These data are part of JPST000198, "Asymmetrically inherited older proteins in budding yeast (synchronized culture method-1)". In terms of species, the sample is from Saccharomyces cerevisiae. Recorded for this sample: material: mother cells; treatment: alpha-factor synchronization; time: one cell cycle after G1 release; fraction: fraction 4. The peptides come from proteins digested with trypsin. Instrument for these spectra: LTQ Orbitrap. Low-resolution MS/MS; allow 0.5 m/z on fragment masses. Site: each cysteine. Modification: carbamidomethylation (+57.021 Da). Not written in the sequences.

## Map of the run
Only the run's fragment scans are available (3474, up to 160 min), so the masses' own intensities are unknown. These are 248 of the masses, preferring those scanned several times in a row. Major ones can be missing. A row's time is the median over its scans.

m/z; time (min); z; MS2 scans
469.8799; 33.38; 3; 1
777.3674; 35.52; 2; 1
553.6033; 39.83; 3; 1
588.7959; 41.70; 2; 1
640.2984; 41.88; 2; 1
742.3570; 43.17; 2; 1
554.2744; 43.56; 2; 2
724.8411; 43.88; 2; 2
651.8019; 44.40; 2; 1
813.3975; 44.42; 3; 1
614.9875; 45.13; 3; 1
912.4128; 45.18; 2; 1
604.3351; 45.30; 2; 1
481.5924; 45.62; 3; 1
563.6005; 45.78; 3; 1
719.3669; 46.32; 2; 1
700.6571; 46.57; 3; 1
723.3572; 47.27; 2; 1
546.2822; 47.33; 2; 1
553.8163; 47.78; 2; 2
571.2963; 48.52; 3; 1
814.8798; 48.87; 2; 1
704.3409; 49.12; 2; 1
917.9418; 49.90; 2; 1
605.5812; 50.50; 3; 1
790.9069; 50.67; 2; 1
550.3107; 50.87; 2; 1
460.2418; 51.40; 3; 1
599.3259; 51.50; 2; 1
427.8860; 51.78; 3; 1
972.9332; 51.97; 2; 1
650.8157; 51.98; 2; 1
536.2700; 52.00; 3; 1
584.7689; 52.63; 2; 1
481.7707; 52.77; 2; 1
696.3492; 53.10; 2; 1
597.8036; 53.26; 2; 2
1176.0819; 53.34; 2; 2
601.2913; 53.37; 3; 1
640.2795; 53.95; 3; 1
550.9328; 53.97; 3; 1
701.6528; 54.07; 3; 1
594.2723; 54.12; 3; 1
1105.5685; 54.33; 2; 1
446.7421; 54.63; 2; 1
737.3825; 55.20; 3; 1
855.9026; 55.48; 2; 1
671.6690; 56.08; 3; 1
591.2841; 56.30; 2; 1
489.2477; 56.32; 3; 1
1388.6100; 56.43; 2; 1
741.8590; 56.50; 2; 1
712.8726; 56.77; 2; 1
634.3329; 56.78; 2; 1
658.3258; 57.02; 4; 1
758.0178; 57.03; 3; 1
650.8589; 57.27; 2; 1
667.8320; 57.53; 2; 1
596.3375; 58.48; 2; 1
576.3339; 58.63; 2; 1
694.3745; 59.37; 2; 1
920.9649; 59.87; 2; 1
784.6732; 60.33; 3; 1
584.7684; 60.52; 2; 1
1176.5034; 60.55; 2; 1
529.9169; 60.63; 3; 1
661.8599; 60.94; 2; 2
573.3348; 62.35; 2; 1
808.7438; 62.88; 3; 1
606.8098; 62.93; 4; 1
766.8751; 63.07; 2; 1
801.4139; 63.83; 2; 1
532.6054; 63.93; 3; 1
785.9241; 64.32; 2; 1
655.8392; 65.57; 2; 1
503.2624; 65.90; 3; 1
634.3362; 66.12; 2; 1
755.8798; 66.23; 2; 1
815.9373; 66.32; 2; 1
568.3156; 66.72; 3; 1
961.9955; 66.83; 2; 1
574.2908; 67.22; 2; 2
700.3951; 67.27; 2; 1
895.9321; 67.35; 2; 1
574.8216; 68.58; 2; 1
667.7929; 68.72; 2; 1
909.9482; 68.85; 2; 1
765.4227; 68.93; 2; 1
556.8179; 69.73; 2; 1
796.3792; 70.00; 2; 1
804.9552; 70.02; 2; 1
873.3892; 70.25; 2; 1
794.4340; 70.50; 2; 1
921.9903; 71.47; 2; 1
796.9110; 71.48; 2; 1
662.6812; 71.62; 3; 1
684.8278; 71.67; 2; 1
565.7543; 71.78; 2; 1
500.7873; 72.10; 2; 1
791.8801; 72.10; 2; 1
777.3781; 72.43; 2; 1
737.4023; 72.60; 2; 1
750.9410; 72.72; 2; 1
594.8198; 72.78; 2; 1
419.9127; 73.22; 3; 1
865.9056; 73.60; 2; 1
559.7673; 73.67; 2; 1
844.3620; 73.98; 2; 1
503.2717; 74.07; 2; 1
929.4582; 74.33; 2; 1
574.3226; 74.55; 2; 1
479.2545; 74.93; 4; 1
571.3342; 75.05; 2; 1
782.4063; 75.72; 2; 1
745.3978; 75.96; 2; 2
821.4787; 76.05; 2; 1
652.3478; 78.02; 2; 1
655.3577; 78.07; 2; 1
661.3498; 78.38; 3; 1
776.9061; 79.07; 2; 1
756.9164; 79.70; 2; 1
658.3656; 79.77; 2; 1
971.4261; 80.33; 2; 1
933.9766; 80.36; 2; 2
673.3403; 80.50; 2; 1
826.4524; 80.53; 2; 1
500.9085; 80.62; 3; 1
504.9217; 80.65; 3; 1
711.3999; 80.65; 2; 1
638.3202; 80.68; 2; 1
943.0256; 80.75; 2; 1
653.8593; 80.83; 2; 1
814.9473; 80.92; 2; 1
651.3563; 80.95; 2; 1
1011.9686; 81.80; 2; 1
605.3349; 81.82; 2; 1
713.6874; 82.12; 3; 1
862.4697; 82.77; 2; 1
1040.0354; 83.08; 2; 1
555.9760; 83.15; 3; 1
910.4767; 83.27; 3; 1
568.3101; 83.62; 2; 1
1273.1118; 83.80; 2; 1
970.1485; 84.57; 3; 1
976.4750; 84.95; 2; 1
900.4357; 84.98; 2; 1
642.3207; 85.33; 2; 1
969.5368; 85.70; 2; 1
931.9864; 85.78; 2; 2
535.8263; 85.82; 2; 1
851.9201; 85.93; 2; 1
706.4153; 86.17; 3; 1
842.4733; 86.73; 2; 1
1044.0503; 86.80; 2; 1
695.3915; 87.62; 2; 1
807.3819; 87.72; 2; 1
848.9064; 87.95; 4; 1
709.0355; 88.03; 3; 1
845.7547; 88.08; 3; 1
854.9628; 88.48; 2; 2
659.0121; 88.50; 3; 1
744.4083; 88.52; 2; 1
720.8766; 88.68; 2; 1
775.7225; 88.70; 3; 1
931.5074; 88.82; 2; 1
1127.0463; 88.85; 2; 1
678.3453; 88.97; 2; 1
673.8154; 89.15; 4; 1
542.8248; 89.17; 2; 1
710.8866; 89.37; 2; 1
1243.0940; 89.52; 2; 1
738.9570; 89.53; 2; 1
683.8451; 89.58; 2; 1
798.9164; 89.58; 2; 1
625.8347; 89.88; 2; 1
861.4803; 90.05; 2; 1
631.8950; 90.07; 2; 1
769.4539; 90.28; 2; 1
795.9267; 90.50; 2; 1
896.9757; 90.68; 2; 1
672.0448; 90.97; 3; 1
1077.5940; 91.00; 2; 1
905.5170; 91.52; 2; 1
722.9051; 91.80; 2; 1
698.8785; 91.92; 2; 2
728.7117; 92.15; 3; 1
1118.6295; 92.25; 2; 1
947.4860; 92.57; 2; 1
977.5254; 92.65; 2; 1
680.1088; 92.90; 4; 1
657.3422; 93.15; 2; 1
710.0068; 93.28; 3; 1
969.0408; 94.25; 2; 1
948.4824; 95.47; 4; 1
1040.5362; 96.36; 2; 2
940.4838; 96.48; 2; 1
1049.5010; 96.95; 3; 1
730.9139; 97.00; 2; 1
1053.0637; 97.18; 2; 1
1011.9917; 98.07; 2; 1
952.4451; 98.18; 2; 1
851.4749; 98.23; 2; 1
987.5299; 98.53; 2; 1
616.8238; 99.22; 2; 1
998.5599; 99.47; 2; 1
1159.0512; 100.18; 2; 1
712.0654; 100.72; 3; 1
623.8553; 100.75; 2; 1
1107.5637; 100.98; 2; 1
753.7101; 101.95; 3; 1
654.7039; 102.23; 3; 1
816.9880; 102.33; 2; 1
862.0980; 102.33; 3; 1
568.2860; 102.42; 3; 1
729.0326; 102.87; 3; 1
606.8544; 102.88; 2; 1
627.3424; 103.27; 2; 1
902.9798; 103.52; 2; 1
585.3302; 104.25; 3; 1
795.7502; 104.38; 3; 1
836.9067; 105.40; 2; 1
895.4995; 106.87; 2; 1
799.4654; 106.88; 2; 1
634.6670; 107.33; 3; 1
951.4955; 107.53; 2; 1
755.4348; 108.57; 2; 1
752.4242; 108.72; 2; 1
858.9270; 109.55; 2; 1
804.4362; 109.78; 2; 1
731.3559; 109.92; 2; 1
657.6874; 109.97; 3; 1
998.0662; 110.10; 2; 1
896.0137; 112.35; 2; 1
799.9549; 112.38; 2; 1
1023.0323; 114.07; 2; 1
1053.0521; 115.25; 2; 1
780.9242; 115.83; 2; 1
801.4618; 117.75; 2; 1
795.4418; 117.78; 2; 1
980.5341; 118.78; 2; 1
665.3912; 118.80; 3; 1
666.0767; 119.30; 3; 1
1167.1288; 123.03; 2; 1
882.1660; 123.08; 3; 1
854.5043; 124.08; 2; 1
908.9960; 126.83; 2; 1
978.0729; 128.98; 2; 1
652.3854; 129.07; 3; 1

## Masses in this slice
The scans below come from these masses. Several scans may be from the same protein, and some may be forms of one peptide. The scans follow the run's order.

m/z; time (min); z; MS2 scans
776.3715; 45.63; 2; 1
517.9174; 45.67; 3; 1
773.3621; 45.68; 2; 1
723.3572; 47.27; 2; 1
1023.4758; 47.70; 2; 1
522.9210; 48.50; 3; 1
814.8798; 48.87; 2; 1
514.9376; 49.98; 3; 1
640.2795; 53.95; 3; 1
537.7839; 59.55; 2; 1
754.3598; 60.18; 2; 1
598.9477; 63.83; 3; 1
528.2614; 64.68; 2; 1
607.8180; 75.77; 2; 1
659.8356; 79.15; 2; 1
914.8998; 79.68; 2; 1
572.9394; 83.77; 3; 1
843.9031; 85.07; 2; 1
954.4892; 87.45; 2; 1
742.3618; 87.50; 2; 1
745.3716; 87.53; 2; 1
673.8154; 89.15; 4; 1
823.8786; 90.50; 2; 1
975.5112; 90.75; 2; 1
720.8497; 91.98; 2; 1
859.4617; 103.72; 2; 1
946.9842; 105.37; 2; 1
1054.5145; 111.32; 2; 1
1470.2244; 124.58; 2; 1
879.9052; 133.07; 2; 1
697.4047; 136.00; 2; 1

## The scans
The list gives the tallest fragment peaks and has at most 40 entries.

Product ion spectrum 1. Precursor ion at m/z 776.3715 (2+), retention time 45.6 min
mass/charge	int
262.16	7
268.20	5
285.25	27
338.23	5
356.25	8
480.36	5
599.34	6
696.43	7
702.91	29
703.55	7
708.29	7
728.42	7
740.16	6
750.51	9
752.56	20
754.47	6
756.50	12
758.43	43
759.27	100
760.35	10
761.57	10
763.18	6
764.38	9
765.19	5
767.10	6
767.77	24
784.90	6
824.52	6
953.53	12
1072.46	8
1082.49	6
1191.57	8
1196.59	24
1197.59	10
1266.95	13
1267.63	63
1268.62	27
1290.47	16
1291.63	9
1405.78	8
ID: FHANEEQSELVDK(+6.02), probability 0.99
Source protein: RNA exonuclease NGL2 (NGL2, Q03264)
Fragment ions:
268.20 → y2+
285.25 → b2+
338.23 → b3-H2O+
356.25 → b3+
480.36 → y4+
599.34 → b5+
696.43 → y6+
702.91 → y12++
728.42 → b6+
824.52 → y7+
953.53 → y8+
1072.46 → b9+
1082.49 → y9+
1196.59 → y10+
1197.59 → y10+ M+1
1267.63 → y11+
1268.62 → y11+ M+1

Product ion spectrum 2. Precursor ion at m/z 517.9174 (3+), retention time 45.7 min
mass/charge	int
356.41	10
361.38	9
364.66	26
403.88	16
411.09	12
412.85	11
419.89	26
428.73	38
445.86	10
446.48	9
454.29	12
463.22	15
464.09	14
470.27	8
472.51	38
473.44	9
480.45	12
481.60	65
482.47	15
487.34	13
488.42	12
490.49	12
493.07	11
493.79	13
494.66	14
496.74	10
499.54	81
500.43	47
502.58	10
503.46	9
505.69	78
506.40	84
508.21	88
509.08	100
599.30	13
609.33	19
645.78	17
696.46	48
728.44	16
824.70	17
The same neutral mass as scan 1, in a different charge state and at about the same time. Shared peaks include scan 1's b5+, b6+, y4+, y6+ and y7+.
ID: FHANEEQSELVDK(+6.02), probability 0.99
Source protein: RNA exonuclease NGL2 (NGL2, Q03264)
Fragment ions:
364.66 → b6++
412.85 → y7++
428.73 → b7++
470.27 → b4+
472.51 → b8++
480.45 → y4+
599.30 → b5+
609.33 → y5+
696.46 → y6+
728.44 → b6+
824.70 → y7+

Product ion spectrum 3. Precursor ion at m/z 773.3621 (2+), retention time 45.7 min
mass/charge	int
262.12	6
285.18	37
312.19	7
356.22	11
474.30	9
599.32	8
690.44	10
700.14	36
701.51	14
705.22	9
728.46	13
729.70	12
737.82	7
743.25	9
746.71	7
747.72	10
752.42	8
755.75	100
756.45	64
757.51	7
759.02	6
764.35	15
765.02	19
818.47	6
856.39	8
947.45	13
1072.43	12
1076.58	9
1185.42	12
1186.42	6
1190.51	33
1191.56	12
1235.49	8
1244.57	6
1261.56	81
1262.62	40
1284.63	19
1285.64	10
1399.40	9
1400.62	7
Compared with scan 1, the neutral mass is about 6.02 Da lighter. The peaks in common include that scan's b2+, b3+, b5+, b6+ and b9+. Moved by the same mass: scan 1's y2+ to 262.12, y4+ to 474.30, y6+ to 690.44, y7+ to 818.47, y8+ to 947.45.
ID: FHANEEQSELVDK, probability 0.99
Source protein: RNA exonuclease NGL2 (NGL2, Q03264)
Fragment ions:
262.12 → y2+
285.18 → b2+
356.22 → b3+
474.30 → y4+
599.32 → b5+
690.44 → y6+
700.14 → y12++ or b12++
728.46 → b6+
764.35 → precursor-H2O++
818.47 → y7+
856.39 → b7+
947.45 → y8+
1072.43 → b9+
1076.58 → y9+
1185.42 → b10+
1186.42 → b10+ M+1
1190.51 → y10+
1191.56 → y10+ M+1
1244.57 → y11-NH3+
1261.56 → y11+
1262.62 → y11+ M+1
1284.63 → b11+
1285.64 → b11+ M+1

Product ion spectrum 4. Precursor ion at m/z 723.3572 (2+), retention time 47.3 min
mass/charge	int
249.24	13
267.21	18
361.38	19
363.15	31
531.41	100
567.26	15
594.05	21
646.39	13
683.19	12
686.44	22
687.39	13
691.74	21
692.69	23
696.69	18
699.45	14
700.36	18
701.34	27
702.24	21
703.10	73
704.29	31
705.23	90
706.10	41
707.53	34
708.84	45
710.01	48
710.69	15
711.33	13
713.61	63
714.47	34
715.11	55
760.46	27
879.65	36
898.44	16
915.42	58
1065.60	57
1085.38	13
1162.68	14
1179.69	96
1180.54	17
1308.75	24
ID: no reliable match

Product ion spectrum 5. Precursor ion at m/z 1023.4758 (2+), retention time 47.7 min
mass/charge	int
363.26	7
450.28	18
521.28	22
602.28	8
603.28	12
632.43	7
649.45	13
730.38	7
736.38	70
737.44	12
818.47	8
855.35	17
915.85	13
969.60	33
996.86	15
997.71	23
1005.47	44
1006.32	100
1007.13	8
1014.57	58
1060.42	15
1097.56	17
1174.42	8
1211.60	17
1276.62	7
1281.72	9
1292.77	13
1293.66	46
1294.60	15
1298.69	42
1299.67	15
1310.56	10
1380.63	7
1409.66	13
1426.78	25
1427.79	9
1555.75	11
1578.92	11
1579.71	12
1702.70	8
ID: QSQFEQSNQNLSQASSEK(+6.02), probability 0.99
Source protein: Cytochrome c oxidase assembly protein COX20, mitochondrial (COX20, Q04935)
Fragment ions:
602.28 → b5-H2O+
603.28 → b5-NH3+
730.38 → b6-H2O+
818.47 → b7-NH3+
855.35 → y8+
915.85 → y16++
969.60 → y9+
1014.57 → precursor-H2O++
1060.42 → b9-NH3+
1097.56 → y10+
1174.42 → b10-NH3+
1211.60 → y11+
1276.62 → a11+
1281.72 → y12-NH3+
1298.69 → y12+
1299.67 → y12+ M+1
1409.66 → y13-NH3+
1426.78 → y13+
1427.79 → y13+ M+1
1555.75 → y14+
1702.70 → y15+

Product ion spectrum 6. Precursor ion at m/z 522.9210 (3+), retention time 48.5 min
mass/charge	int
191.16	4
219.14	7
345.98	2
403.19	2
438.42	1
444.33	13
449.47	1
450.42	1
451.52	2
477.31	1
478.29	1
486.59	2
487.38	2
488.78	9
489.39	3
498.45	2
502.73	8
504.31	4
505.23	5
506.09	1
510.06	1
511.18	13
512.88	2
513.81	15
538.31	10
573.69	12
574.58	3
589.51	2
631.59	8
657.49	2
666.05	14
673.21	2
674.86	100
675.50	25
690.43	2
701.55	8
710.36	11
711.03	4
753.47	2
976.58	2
ID: FASDAVGNDTLEHGK(+6.02), probability 0.99
Source protein: NAD-specific glutamate dehydrogenase (GDH2, P33327)
Fragment ions:
191.16 → a2+
219.14 → b2+
444.33 → y13-H2O+++
488.78 → y9++
538.31 → y10++
573.69 → y11++
589.51 → y5+
631.59 → y12++
666.05 → y13-H2O++
674.86 → y13++
701.55 → y14-H2O++
710.36 → y14++
976.58 → y9+

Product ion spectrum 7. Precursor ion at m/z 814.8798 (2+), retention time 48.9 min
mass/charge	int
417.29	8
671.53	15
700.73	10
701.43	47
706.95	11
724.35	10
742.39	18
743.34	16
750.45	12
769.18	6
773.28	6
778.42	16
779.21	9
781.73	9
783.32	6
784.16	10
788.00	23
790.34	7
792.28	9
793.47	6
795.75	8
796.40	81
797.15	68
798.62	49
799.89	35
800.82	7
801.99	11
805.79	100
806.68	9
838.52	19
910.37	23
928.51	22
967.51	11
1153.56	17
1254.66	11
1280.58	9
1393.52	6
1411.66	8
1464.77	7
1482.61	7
ID: ESASTGEEHPSWIAK, probability 0.99
Source protein: Bud site selection protein 22 (BUD22, Q04347)
Fragment ions:
671.53 → y12++
701.43 → y6+
706.95 → y13++
750.45 → y14++
773.28 → b8-H2O+
805.79 → precursor-H2O++
838.52 → y7+
910.37 → b9-H2O+
928.51 → b9+
967.51 → y8+
1153.56 → y10+
1254.66 → y11+
1280.58 → b12-H2O+
1393.52 → b13-H2O+
1411.66 → b13+
1464.77 → b14-H2O+
1482.61 → b14+

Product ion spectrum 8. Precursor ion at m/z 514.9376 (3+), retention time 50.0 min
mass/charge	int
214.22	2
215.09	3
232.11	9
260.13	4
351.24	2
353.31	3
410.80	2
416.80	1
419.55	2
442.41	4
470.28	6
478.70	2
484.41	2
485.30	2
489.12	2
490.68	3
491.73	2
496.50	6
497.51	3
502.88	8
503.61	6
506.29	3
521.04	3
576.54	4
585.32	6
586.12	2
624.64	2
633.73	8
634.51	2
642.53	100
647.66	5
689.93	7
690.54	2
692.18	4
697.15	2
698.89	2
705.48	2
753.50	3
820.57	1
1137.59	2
ID: CVNETLDR(+6.02)PLADK(+6.02), probability 0.99
Source protein: rDNA transcriptional regulator POL5 (POL5, P39985)
Fragment ions:
232.11 → a2+
260.13 → b2+
470.28 → y8++
485.30 → b4-H2O+
521.04 → y9++
585.32 → y10++
642.53 → y11++
692.18 → y12++

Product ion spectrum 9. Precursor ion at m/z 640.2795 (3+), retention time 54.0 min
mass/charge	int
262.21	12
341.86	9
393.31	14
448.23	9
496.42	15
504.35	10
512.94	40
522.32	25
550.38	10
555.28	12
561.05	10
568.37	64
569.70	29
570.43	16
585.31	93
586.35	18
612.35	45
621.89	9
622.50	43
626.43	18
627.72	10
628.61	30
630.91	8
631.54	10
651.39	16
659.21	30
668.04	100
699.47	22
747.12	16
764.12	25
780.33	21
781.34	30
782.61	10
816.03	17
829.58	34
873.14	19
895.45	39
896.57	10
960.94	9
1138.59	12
ID: AHYNVPVNEDEEEMSR, probability 0.99
Source protein: Pre-mRNA-splicing factor ISY1 (ISY1, P21374)
Fragment ions:
262.21 → y2+
341.86 → b6++
393.31 → y3+
448.23 → b8++ or y7++
512.94 → y8++ or b9++
522.32 → y4+
569.70 → y9++
570.43 → b10++
585.31 → b5+
586.35 → b5+ M+1
651.39 → y5+
668.04 → y11++
699.47 → b12++
764.12 → b13++
780.33 → y6+
781.34 → b7+
829.58 → b14++
873.14 → b15++
895.45 → y7+ or b8+
1138.59 → y9+

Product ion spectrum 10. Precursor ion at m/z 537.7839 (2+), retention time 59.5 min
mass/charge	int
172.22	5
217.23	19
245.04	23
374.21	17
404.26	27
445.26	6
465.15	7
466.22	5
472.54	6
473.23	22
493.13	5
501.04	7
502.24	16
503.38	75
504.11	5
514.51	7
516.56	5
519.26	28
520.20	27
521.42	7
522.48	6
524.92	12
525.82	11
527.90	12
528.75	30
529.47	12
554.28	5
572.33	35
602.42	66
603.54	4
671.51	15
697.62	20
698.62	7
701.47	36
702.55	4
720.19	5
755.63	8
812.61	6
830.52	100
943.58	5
ID: MIEVVVNDR, probability 0.99
Source protein: Ubiquitin-like modifier HUB1 (HUB1, Q6Q546)
Fragment ions:
217.23 → a2+
245.04 → b2+
374.21 → b3+
404.26 → y3+
445.26 → a4+
472.54 → y8++
473.23 → b4+
503.38 → y4+
528.75 → precursor-H2O++
554.28 → b5-H2O+
572.33 → b5+
602.42 → y5+
603.54 → y5+ M+1
671.51 → b6+
701.47 → y6+
702.55 → y6+ M+1
812.61 → y7-H2O+
830.52 → y7+
943.58 → y8+

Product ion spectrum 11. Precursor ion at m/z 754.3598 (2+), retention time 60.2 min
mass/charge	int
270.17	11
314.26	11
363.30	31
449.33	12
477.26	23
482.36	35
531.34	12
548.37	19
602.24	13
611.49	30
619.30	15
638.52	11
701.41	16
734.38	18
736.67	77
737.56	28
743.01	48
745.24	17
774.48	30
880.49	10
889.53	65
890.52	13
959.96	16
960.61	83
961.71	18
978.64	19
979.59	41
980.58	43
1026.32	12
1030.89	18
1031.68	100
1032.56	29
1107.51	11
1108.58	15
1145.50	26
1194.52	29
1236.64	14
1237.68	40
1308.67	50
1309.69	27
ID: AQNYAADYELSTR(+6.02), probability 0.99
Source protein: Inclusion body clearance protein IML2 (IML2, P47031)
Fragment ions:
314.26 → b3+
449.33 → a4+
477.26 → b4+
482.36 → y4+
531.34 → b5-NH3+
548.37 → b5+
602.24 → b6-NH3+
611.49 → y5+
619.30 → b6+
734.38 → b7+
745.24 → precursor-H2O++
774.48 → y6+
880.49 → b8-NH3+
889.53 → y7+
890.52 → y7+ M+1
960.61 → y8+
961.71 → y8+ M+1
1031.68 → y9+
1032.56 → y9+ M+1
1194.52 → y10+
1308.67 → y11+

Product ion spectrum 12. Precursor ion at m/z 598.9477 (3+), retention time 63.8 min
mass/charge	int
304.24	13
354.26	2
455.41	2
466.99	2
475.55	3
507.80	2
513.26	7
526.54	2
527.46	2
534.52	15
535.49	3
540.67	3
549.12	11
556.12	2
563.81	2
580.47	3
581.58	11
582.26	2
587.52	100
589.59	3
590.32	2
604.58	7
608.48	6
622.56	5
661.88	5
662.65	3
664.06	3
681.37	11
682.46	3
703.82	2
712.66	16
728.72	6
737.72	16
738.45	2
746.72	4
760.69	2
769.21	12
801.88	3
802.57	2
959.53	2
ID: EEITDKFNHFTEER, probability 0.99
Source protein: V-type proton ATPase subunit F (VMA7, P39111)
Fragment ions:
304.24 → y2+
534.52 → y4+
535.49 → y4+ M+1
604.58 → y9++
661.88 → y10++
681.37 → y5+
682.46 → y5+ M+1
712.66 → y11++
746.72 → b12++
769.21 → y12++
801.88 → b13-H2O++
959.53 → b8-H2O+

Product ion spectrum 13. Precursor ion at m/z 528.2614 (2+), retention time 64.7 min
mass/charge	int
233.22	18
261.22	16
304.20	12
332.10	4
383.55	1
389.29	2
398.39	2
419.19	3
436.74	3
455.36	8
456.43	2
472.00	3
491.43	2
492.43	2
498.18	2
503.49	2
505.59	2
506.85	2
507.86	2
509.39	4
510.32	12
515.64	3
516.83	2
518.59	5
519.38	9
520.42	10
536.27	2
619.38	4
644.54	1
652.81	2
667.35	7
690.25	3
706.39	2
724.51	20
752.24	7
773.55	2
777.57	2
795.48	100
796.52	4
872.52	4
ID: FIAGFTDER, probability 0.99
Source protein: Deoxyribonuclease Tat-D (YBL055C, P34220)
Fragment ions:
233.22 → a2+
261.22 → b2+
304.20 → y2+ or a3+
332.10 → b3+
389.29 → b4+
419.19 → y3+
519.38 → precursor-H2O++
520.42 → y4+
619.38 → b6-H2O+
667.35 → y5+
724.51 → y6+
752.24 → b7+
795.48 → y7+
796.52 → y7+ M+1

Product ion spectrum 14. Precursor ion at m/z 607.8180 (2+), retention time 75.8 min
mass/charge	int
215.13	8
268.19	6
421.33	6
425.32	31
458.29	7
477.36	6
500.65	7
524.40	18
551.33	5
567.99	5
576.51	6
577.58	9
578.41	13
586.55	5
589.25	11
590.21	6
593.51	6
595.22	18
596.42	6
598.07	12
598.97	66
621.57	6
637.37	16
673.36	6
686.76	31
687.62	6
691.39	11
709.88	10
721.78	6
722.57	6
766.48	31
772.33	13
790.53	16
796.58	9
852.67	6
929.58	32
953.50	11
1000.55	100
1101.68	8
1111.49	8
ID: LTAYELVYDK, probability 0.99
Source protein: Methylthioribose-1-phosphate isomerase (MRI1, Q06489)
Fragment ions:
215.13 → b2+
268.19 → b3-H2O+
421.33 → a4+
425.32 → y3+
524.40 → y4+
551.33 → y9++
578.41 → b5+
598.97 → precursor-H2O++
637.37 → y5+
673.36 → b6-H2O+
691.39 → b6+
766.48 → y6+
790.53 → b7+
929.58 → y7+
953.50 → b8+
1000.55 → y8+
1101.68 → y9+

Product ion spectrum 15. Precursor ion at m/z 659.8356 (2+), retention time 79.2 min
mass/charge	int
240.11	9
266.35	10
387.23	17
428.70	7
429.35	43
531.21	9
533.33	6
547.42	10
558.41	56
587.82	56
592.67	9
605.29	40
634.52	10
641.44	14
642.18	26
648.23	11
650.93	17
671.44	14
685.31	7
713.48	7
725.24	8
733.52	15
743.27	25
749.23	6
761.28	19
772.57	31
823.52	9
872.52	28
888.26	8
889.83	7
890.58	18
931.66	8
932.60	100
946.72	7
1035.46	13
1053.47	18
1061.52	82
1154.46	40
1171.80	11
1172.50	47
ID: GSIECTIEYLK(+6.02), probability 0.99
Source protein: D-2-hydroxyglutarate--pyruvate transhydrogenase DLD3 (DLD3, P39976)
Fragment ions:
240.11 → b3-H2O+
266.35 → y2+
387.23 → b4+
429.35 → y3+
531.21 → y8++
547.42 → b5+
558.41 → y4+
587.82 → y9++
648.23 → b6+
650.93 → precursor-H2O++
671.44 → y5+
761.28 → b7+
772.57 → y6+
872.52 → b8-H2O+
890.58 → b8+
932.60 → y7+
1035.46 → b9-H2O+
1053.47 → b9+
1061.52 → y8+

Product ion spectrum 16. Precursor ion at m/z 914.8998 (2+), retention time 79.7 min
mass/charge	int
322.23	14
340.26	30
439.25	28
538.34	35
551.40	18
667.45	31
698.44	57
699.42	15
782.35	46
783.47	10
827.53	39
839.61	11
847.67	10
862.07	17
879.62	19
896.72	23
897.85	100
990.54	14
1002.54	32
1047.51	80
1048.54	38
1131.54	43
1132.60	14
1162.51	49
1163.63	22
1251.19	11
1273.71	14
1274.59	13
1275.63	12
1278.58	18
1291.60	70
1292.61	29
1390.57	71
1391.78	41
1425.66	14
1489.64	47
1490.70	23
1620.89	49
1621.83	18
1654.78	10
ID: AHMVVEDGYEFFNDR, probability 0.99
Source protein: Serine/threonine-protein phosphatase PP-Z1 (PPZ1, P26570) (or a close relative)
Fragment ions:
322.23 → b3-H2O+
340.26 → b3+
439.25 → b4+
538.34 → b5+
551.40 → y4+
667.45 → b6+
698.44 → y5+
699.42 → y5+ M+1
782.35 → b7+
783.47 → b7+ M+1
827.53 → y6+
839.61 → b8+
879.62 → y14++
990.54 → y7+
1002.54 → b9+
1047.51 → y8+
1048.54 → y8+ M+1
1131.54 → b10+
1132.60 → b10+ M+1
1162.51 → y9+
1163.63 → y9+ M+1
1273.71 → y10-H2O+
1274.59 → y10-H2O+ M+1
1278.58 → b11+
1291.60 → y10+
1292.61 → y10+ M+1
1390.57 → y11+
1425.66 → b12+
1489.64 → y12+
1490.70 → y12+ M+1
1620.89 → y13+
1621.83 → y13+ M+1
1654.78 → b14+

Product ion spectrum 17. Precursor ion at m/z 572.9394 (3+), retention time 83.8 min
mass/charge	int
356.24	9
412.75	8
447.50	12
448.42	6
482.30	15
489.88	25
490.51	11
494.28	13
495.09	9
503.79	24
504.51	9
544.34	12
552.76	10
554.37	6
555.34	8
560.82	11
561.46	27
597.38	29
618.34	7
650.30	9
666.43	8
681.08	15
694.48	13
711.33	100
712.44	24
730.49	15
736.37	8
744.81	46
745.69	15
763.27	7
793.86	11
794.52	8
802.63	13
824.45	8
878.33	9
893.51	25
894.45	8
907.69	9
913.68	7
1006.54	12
ID: LDKPFEYLNDCFR, probability 0.99
Source protein: E4 ubiquitin-protein ligase UFD2 (UFD2, P54860)
Fragment ions:
356.24 → y5++
412.75 → y6++
447.50 → b7++
482.30 → y3+
494.28 → y7++
503.79 → b8++
560.82 → b9++
597.38 → y4+
618.34 → b10++
681.08 → y10++
711.33 → y5+
730.49 → b6+
744.81 → y11++
802.63 → y12++
824.45 → y6+
893.51 → b7+
894.45 → b7+ M+1
1006.54 → b8+

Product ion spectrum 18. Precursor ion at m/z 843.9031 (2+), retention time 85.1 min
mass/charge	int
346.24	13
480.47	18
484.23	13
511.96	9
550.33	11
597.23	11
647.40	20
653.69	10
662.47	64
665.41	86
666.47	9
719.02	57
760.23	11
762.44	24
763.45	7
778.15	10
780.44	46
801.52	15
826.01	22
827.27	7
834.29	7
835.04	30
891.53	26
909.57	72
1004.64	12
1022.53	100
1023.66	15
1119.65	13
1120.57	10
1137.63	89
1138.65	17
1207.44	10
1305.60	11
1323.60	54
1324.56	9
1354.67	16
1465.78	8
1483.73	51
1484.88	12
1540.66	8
ID: YSIWDIEDGKFEGK, probability 0.99
Source protein: Signal peptidase complex subunit 3 (SPC3, Q12133)
Fragment ions:
346.24 → b3-H2O+
480.47 → y4+
511.96 → y9++
550.33 → b4+
647.40 → y6-H2O+ or b5-H2O+
662.47 → y11++
665.41 → y6+
666.47 → y6+ M+1
719.02 → y12++
762.44 → y7-H2O+ or y13++
780.44 → y7+
835.04 → precursor-H2O++
891.53 → y8-H2O+
909.57 → y8+
1022.53 → y9+
1023.66 → y9+ M+1
1119.65 → y10-H2O+
1137.63 → y10+
1138.65 → y10+ M+1
1305.60 → y11-H2O+
1323.60 → y11+
1324.56 → y11+ M+1
1354.67 → b11+
1465.78 → b12-H2O+
1483.73 → b12+
1484.88 → b12+ M+1
1540.66 → b13+

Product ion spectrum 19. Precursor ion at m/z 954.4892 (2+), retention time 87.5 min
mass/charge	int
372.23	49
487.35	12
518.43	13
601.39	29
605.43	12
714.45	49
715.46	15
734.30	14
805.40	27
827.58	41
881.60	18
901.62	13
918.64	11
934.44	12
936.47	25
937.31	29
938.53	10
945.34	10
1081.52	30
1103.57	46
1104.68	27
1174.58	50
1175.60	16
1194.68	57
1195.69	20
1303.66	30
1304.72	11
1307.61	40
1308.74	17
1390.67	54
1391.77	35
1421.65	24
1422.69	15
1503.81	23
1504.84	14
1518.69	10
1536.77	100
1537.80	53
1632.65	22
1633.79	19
ID: FKEISEAFEILNDPQK, probability 0.99
Source protein: Protein SIS1 (SIS1, P25294)
Fragment ions:
372.23 → y3+
487.35 → y4+
518.43 → b4+
601.39 → y5+
605.43 → b5+
714.45 → y6+
715.46 → y6+ M+1
734.30 → b6+
805.40 → b7+
827.58 → y7+
934.44 → b8-H2O+
945.34 → precursor-H2O++
1081.52 → b9+
1103.57 → y9+
1104.68 → y9+ M+1
1174.58 → y10+
1175.60 → y10+ M+1
1194.68 → b10+
1195.69 → b10+ M+1
1303.66 → y11+
1304.72 → y11+ M+1
1307.61 → b11+
1308.74 → b11+ M+1
1390.67 → y12+
1391.77 → y12+ M+1
1421.65 → b12+
1422.69 → b12+ M+1
1503.81 → y13+
1504.84 → y13+ M+1
1518.69 → b13-H2O+
1536.77 → b13+
1537.80 → b13+ M+1

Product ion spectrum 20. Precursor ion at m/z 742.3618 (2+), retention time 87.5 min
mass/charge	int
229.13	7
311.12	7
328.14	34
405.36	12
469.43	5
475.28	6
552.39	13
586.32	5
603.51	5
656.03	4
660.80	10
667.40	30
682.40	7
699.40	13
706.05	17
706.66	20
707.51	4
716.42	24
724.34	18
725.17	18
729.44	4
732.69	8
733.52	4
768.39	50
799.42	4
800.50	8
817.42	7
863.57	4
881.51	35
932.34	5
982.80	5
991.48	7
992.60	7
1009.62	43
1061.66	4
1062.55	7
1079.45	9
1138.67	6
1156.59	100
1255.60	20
ID: NNVFQLTDFTER, probability 0.99
Source protein: tRNA pseudouridine synthase 4 (PUS4, P48567)
Fragment ions:
229.13 → b2+
311.12 → b3-NH3+
328.14 → b3+
405.36 → y3+
475.28 → b4+
552.39 → y4+
586.32 → b5-NH3+
603.51 → b5+
667.40 → y5+
699.40 → b6-NH3+
716.42 → b6+
768.39 → y6+
799.42 → b7-H2O+
800.50 → b7-NH3+
817.42 → b7+
863.57 → y7-H2O+
881.51 → y7+
932.34 → b8+
991.48 → y8-H2O+
1009.62 → y8+
1061.66 → b9-H2O+
1062.55 → b9-NH3+
1079.45 → b9+
1138.67 → y9-H2O+
1156.59 → y9+
1255.60 → y10+

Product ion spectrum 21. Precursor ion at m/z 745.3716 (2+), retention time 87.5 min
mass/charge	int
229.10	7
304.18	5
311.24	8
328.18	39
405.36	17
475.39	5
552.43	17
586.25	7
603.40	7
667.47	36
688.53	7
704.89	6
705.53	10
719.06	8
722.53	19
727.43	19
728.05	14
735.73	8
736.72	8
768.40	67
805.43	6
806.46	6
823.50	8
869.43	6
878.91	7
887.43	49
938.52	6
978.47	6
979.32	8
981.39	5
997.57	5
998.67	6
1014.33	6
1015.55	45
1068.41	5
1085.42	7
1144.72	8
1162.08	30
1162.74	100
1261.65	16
Relative to scan 20, this peptide measures about 6.02 Da heavier. The peaks in common include scan 20's b2+, b3+, b4+ and b5+. Moved by the same mass: scan 20's y7+ to 887.43, y8+ to 1015.55, y9+ to 1162.74, y10+ to 1261.65.
ID: NNVFQLTDFTER(+6.02), probability 0.90
Source protein: tRNA pseudouridine synthase 4 (PUS4, P48567)
Fragment ions:
229.10 → b2+
311.24 → b3-NH3+
328.18 → b3+
475.39 → b4+
586.25 → b5-NH3+
603.40 → b5+
869.43 → y7-H2O+
887.43 → y7+
997.57 → y8-H2O+
1015.55 → y8+
1144.72 → y9-H2O+
1162.74 → y9+
1261.65 → y10+

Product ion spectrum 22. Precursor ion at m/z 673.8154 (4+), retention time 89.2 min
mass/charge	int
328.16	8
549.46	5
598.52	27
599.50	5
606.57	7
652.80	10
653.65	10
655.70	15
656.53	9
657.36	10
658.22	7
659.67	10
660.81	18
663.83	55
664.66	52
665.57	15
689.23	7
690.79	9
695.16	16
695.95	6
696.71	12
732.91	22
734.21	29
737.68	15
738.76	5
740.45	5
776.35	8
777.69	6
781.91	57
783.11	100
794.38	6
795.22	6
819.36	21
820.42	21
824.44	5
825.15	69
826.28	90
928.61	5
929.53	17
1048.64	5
ID: ESGEYESELNNVDQILEKM(+15.99)PHSK, probability 0.85
Source protein: Pre-mRNA-splicing factor 6 (PRP6, P19735)
Fragment ions:
695.16 → b6+
734.21 → b13++
826.28 → y21+++

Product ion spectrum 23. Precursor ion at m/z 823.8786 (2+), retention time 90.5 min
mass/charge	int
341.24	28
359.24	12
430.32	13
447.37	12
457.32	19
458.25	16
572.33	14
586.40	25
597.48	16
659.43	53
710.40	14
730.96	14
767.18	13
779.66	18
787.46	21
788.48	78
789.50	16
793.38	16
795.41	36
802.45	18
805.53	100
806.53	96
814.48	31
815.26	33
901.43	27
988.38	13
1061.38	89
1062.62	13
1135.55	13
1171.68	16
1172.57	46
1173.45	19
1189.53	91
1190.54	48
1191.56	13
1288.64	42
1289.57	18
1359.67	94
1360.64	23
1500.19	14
ID: WTAVQCLESDYFK, probability 0.99
Source protein: Serine/threonine-protein kinase KIN28 (KIN28, P06242)
Fragment ions:
341.24 → b3-H2O+
359.24 → b3+
430.32 → a4+
457.32 → y3+
458.25 → b4+
572.33 → y4+
586.40 → b5+
659.43 → y5+
730.96 → y12++
788.48 → y6+
789.50 → y6+ M+1
815.26 → precursor-H2O++
901.43 → y7+
988.38 → b8+
1061.38 → y8+
1172.57 → b10-H2O+ or y9-NH3+
1189.53 → y9+
1288.64 → y10+
1289.57 → y10+ M+1
1359.67 → y11+
1360.64 → y11+ M+1

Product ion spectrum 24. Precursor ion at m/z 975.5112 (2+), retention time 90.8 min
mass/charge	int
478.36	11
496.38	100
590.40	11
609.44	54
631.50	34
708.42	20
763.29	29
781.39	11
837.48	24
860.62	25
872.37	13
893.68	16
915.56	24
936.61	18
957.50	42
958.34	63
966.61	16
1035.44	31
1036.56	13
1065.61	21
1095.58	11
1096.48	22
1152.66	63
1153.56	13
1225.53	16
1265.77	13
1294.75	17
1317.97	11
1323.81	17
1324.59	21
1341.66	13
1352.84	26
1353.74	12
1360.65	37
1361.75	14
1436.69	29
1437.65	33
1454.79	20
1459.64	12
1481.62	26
ID: QNLIESISEVEVLPHDK, probability 0.99
Source protein: Protein phosphatase 1 regulatory subunit SDS22 (SDS22, P36047)
Fragment ions:
478.36 → y4-H2O+
496.38 → y4+
609.44 → y5+
708.42 → y6+
781.39 → b7-NH3+
837.48 → y7+
936.61 → y8+
966.61 → precursor-H2O++
1065.61 → y9+
1095.58 → b10-H2O+
1152.66 → y10+
1153.56 → y10+ M+1
1265.77 → y11+
1323.81 → b12-H2O+
1341.66 → b12+
1352.84 → y12+
1353.74 → y12+ M+1
1454.79 → b13+

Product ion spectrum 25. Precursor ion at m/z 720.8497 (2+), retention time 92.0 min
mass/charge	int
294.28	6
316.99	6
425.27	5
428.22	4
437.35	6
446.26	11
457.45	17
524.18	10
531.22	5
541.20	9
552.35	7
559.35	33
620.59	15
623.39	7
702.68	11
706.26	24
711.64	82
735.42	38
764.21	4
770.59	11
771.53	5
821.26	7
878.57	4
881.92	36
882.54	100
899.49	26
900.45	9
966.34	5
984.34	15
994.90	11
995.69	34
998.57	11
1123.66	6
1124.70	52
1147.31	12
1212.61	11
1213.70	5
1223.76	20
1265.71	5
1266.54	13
ID: GCVEIFDYYLR(+6.02), probability 0.99
Source protein: Squalene synthase ERG9 (ERG9, P29704)
Fragment ions:
294.28 → y2+
316.99 → b3+
428.22 → b4-H2O+
446.26 → b4+
457.45 → y3+
531.22 → a5+
541.20 → b5-H2O+
559.35 → b5+
620.59 → y4+
706.26 → b6+
711.64 → precursor-H2O++
735.42 → y5+
821.26 → b7+
882.54 → y6+
966.34 → b8-H2O+
984.34 → b8+
995.69 → y7+
1124.70 → y8+
1223.76 → y9+

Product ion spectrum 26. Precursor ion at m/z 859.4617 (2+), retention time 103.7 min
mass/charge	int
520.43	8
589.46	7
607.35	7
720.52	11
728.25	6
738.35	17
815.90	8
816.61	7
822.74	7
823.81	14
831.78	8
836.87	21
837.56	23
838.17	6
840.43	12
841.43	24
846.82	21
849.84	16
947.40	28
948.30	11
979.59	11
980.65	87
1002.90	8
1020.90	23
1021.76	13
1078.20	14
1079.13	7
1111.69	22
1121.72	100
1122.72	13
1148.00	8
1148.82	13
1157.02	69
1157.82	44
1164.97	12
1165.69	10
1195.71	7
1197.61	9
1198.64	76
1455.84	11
ID: YVSGISMPIDEFLIK(+6.02), probability 0.90
Source protein: Sister chromatid cohesion protein DCC1 (DCC1, P25559)
Fragment ions:
520.43 → b5+
589.46 → b6-H2O+
607.35 → b6+
738.35 → b7+
980.65 → y8+
1111.69 → y9+
1198.64 → y10+
1455.84 → y13+

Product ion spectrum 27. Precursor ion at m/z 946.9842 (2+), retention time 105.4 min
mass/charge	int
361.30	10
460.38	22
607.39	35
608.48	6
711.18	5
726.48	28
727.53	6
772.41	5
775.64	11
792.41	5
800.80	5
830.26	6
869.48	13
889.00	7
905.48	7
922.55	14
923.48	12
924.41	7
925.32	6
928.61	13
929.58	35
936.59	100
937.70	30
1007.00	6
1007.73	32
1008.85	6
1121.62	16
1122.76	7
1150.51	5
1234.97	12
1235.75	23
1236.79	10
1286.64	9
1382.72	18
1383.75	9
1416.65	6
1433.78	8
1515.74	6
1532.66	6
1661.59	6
ID: FSEFFNNAPILFVEGR(+6.02), probability 0.90
Source protein: Probable ATP-dependent RNA helicase DHR2 (DHR2, P36009)
Fragment ions:
726.48 → y6+
727.53 → y6+ M+1
772.41 → b6+
830.26 → y14++
869.48 → b7-NH3+
936.59 → y8+
937.70 → y8+ M+1
1007.73 → y9+
1008.85 → y9+ M+1
1121.62 → y10+
1122.76 → y10+ M+1
1150.51 → b10-NH3+
1235.75 → y11+
1236.79 → y11+ M+1
1382.72 → y12+
1383.75 → y12+ M+1

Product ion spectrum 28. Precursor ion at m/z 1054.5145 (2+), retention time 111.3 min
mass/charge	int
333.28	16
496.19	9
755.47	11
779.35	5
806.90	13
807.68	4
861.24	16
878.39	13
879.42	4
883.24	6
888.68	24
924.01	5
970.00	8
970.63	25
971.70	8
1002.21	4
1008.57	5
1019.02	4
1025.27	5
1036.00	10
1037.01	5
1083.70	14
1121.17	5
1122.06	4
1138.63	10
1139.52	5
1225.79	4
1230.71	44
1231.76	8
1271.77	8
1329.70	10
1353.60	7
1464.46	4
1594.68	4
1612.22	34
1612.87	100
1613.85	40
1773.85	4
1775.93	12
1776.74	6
ID: NFAYPWVFISQGELDGMK(+6.02), probability 0.99
Source protein: Mannosyltransferase KTR6 (KTR6, P54070)
Fragment ions:
333.28 → b3+
496.19 → b4+
755.47 → y7+
779.35 → b6+
806.90 → y14++
861.24 → b7-NH3+
878.39 → b7+
879.42 → b7+ M+1
883.24 → y8+
888.68 → y15++
924.01 → y16++
970.63 → y9+
971.70 → y9+ M+1
1008.57 → b8-NH3+
1083.70 → y10+
1138.63 → b9+
1139.52 → b9+ M+1
1225.79 → b10+
1230.71 → y11+
1231.76 → y11+ M+1
1329.70 → y12+
1353.60 → b11+
1594.68 → y14-H2O+
1612.87 → y14+
1613.85 → y14+ M+1
1775.93 → y15+
1776.74 → y15+ M+1

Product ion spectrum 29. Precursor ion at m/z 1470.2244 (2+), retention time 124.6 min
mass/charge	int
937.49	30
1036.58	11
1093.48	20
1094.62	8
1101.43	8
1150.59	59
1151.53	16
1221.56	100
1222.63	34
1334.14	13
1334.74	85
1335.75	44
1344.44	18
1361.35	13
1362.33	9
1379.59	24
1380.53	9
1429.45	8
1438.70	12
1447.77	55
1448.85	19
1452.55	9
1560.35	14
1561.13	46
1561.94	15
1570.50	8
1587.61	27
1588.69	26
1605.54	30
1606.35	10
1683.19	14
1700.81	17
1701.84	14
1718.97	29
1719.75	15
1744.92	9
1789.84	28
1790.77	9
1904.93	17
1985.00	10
ID: NM(+15.99)ITGTSQADCAILIIAGGVGEFEAGISK, probability 0.90
Source protein: Elongation factor 1-alpha (TEF1, P02994)
Fragment ions:
937.49 → y9+
1036.58 → y10+
1093.48 → y11+
1094.62 → y11+ M+1
1150.59 → y12+
1151.53 → y12+ M+1
1221.56 → y13+
1222.63 → y13+ M+1
1334.74 → y14+
1335.75 → y14+ M+1
1379.59 → b13+
1380.53 → b13+ M+1
1447.77 → y15+
1448.85 → y15+ M+1
1561.13 → y16+
1561.94 → y16+ M+1
1587.61 → b15-H2O+
1605.54 → b15+
1606.35 → b15+ M+1
1700.81 → b16-H2O+
1718.97 → b16+
1744.92 → y18+
1789.84 → b17+
1790.77 → b17+ M+1
1904.93 → y19+
1985.00 → b20-H2O+

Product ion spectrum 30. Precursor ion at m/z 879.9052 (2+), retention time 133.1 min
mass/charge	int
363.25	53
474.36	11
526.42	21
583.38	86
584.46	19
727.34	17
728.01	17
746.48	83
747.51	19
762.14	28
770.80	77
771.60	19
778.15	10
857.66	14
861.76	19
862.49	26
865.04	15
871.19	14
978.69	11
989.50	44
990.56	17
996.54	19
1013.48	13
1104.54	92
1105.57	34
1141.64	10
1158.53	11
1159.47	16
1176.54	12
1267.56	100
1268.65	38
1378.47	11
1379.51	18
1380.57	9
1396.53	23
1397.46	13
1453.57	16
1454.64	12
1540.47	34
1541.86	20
ID: not identified

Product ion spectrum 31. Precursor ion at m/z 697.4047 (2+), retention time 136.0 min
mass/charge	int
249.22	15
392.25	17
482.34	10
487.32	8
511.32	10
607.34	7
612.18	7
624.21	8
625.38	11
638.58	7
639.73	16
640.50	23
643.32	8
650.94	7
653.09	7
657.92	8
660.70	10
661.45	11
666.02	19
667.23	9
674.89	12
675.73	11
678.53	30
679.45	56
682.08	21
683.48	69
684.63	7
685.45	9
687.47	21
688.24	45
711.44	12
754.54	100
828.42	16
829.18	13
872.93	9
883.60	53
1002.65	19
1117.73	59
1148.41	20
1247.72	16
ID: unknown

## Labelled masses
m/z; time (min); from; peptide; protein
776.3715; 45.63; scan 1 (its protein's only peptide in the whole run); FHANEEQSELVDK(+6.02); NGL2 (rests on one peptide)
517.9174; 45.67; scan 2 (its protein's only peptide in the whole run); FHANEEQSELVDK(+6.02); NGL2 (rests on one peptide)
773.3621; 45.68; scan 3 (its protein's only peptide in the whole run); FHANEEQSELVDK; NGL2 (rests on one peptide)
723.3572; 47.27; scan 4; unassigned; -
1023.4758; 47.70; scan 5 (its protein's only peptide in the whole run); QSQFEQSNQNLSQASSEK(+6.02); COX20 (rests on one peptide)
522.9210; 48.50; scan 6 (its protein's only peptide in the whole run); FASDAVGNDTLEHGK(+6.02); GDH2 (rests on one peptide)
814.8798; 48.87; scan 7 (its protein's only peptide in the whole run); ESASTGEEHPSWIAK; BUD22 (rests on one peptide)
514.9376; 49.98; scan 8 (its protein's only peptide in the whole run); CVNETLDR(+6.02)PLADK(+6.02); POL5 (rests on one peptide)
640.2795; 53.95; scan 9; AHYNVPVNEDEEEMSR; ISY1
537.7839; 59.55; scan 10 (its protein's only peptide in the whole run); MIEVVVNDR; HUB1 (rests on one peptide)
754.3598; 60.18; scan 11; AQNYAADYELSTR(+6.02); IML2
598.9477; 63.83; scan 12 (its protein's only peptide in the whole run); EEITDKFNHFTEER; VMA7 (rests on one peptide)
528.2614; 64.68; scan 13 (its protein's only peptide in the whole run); FIAGFTDER; YBL055C (rests on one peptide)
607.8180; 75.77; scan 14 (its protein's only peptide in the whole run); LTAYELVYDK; MRI1 (rests on one peptide)
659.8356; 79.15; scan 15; GSIECTIEYLK(+6.02); DLD3
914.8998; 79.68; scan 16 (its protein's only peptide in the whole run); AHMVVEDGYEFFNDR; PPZ1 (or a close relative) (rests on one peptide)
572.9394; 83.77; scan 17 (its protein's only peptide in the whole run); LDKPFEYLNDCFR; UFD2 (rests on one peptide)
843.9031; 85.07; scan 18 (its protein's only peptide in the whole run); YSIWDIEDGKFEGK; SPC3 (rests on one peptide)
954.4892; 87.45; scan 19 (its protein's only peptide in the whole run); FKEISEAFEILNDPQK; SIS1 (rests on one peptide)
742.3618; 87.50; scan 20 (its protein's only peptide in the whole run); NNVFQLTDFTER; PUS4 (rests on one peptide)
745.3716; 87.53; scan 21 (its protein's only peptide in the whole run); NNVFQLTDFTER(+6.02); PUS4 (rests on one peptide)
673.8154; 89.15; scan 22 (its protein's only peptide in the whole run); ESGEYESELNNVDQILEKM(+15.99)PHSK; PRP6 (rests on one peptide)
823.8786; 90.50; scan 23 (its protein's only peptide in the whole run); WTAVQCLESDYFK; KIN28 (rests on one peptide)
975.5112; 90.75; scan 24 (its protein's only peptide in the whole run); QNLIESISEVEVLPHDK; SDS22 (rests on one peptide)
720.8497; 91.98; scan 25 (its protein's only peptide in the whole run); GCVEIFDYYLR(+6.02); ERG9 (rests on one peptide)
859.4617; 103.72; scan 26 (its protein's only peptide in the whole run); YVSGISMPIDEFLIK(+6.02); DCC1 (rests on one peptide)
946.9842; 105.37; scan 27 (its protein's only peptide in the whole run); FSEFFNNAPILFVEGR(+6.02); DHR2 (rests on one peptide)
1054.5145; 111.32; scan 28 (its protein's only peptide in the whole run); NFAYPWVFISQGELDGMK(+6.02); KTR6 (rests on one peptide)
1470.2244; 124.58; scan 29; NM(+15.99)ITGTSQADCAILIIAGGVGEFEAGISK; TEF1
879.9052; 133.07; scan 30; unassigned; -
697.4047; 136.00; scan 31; unassigned; -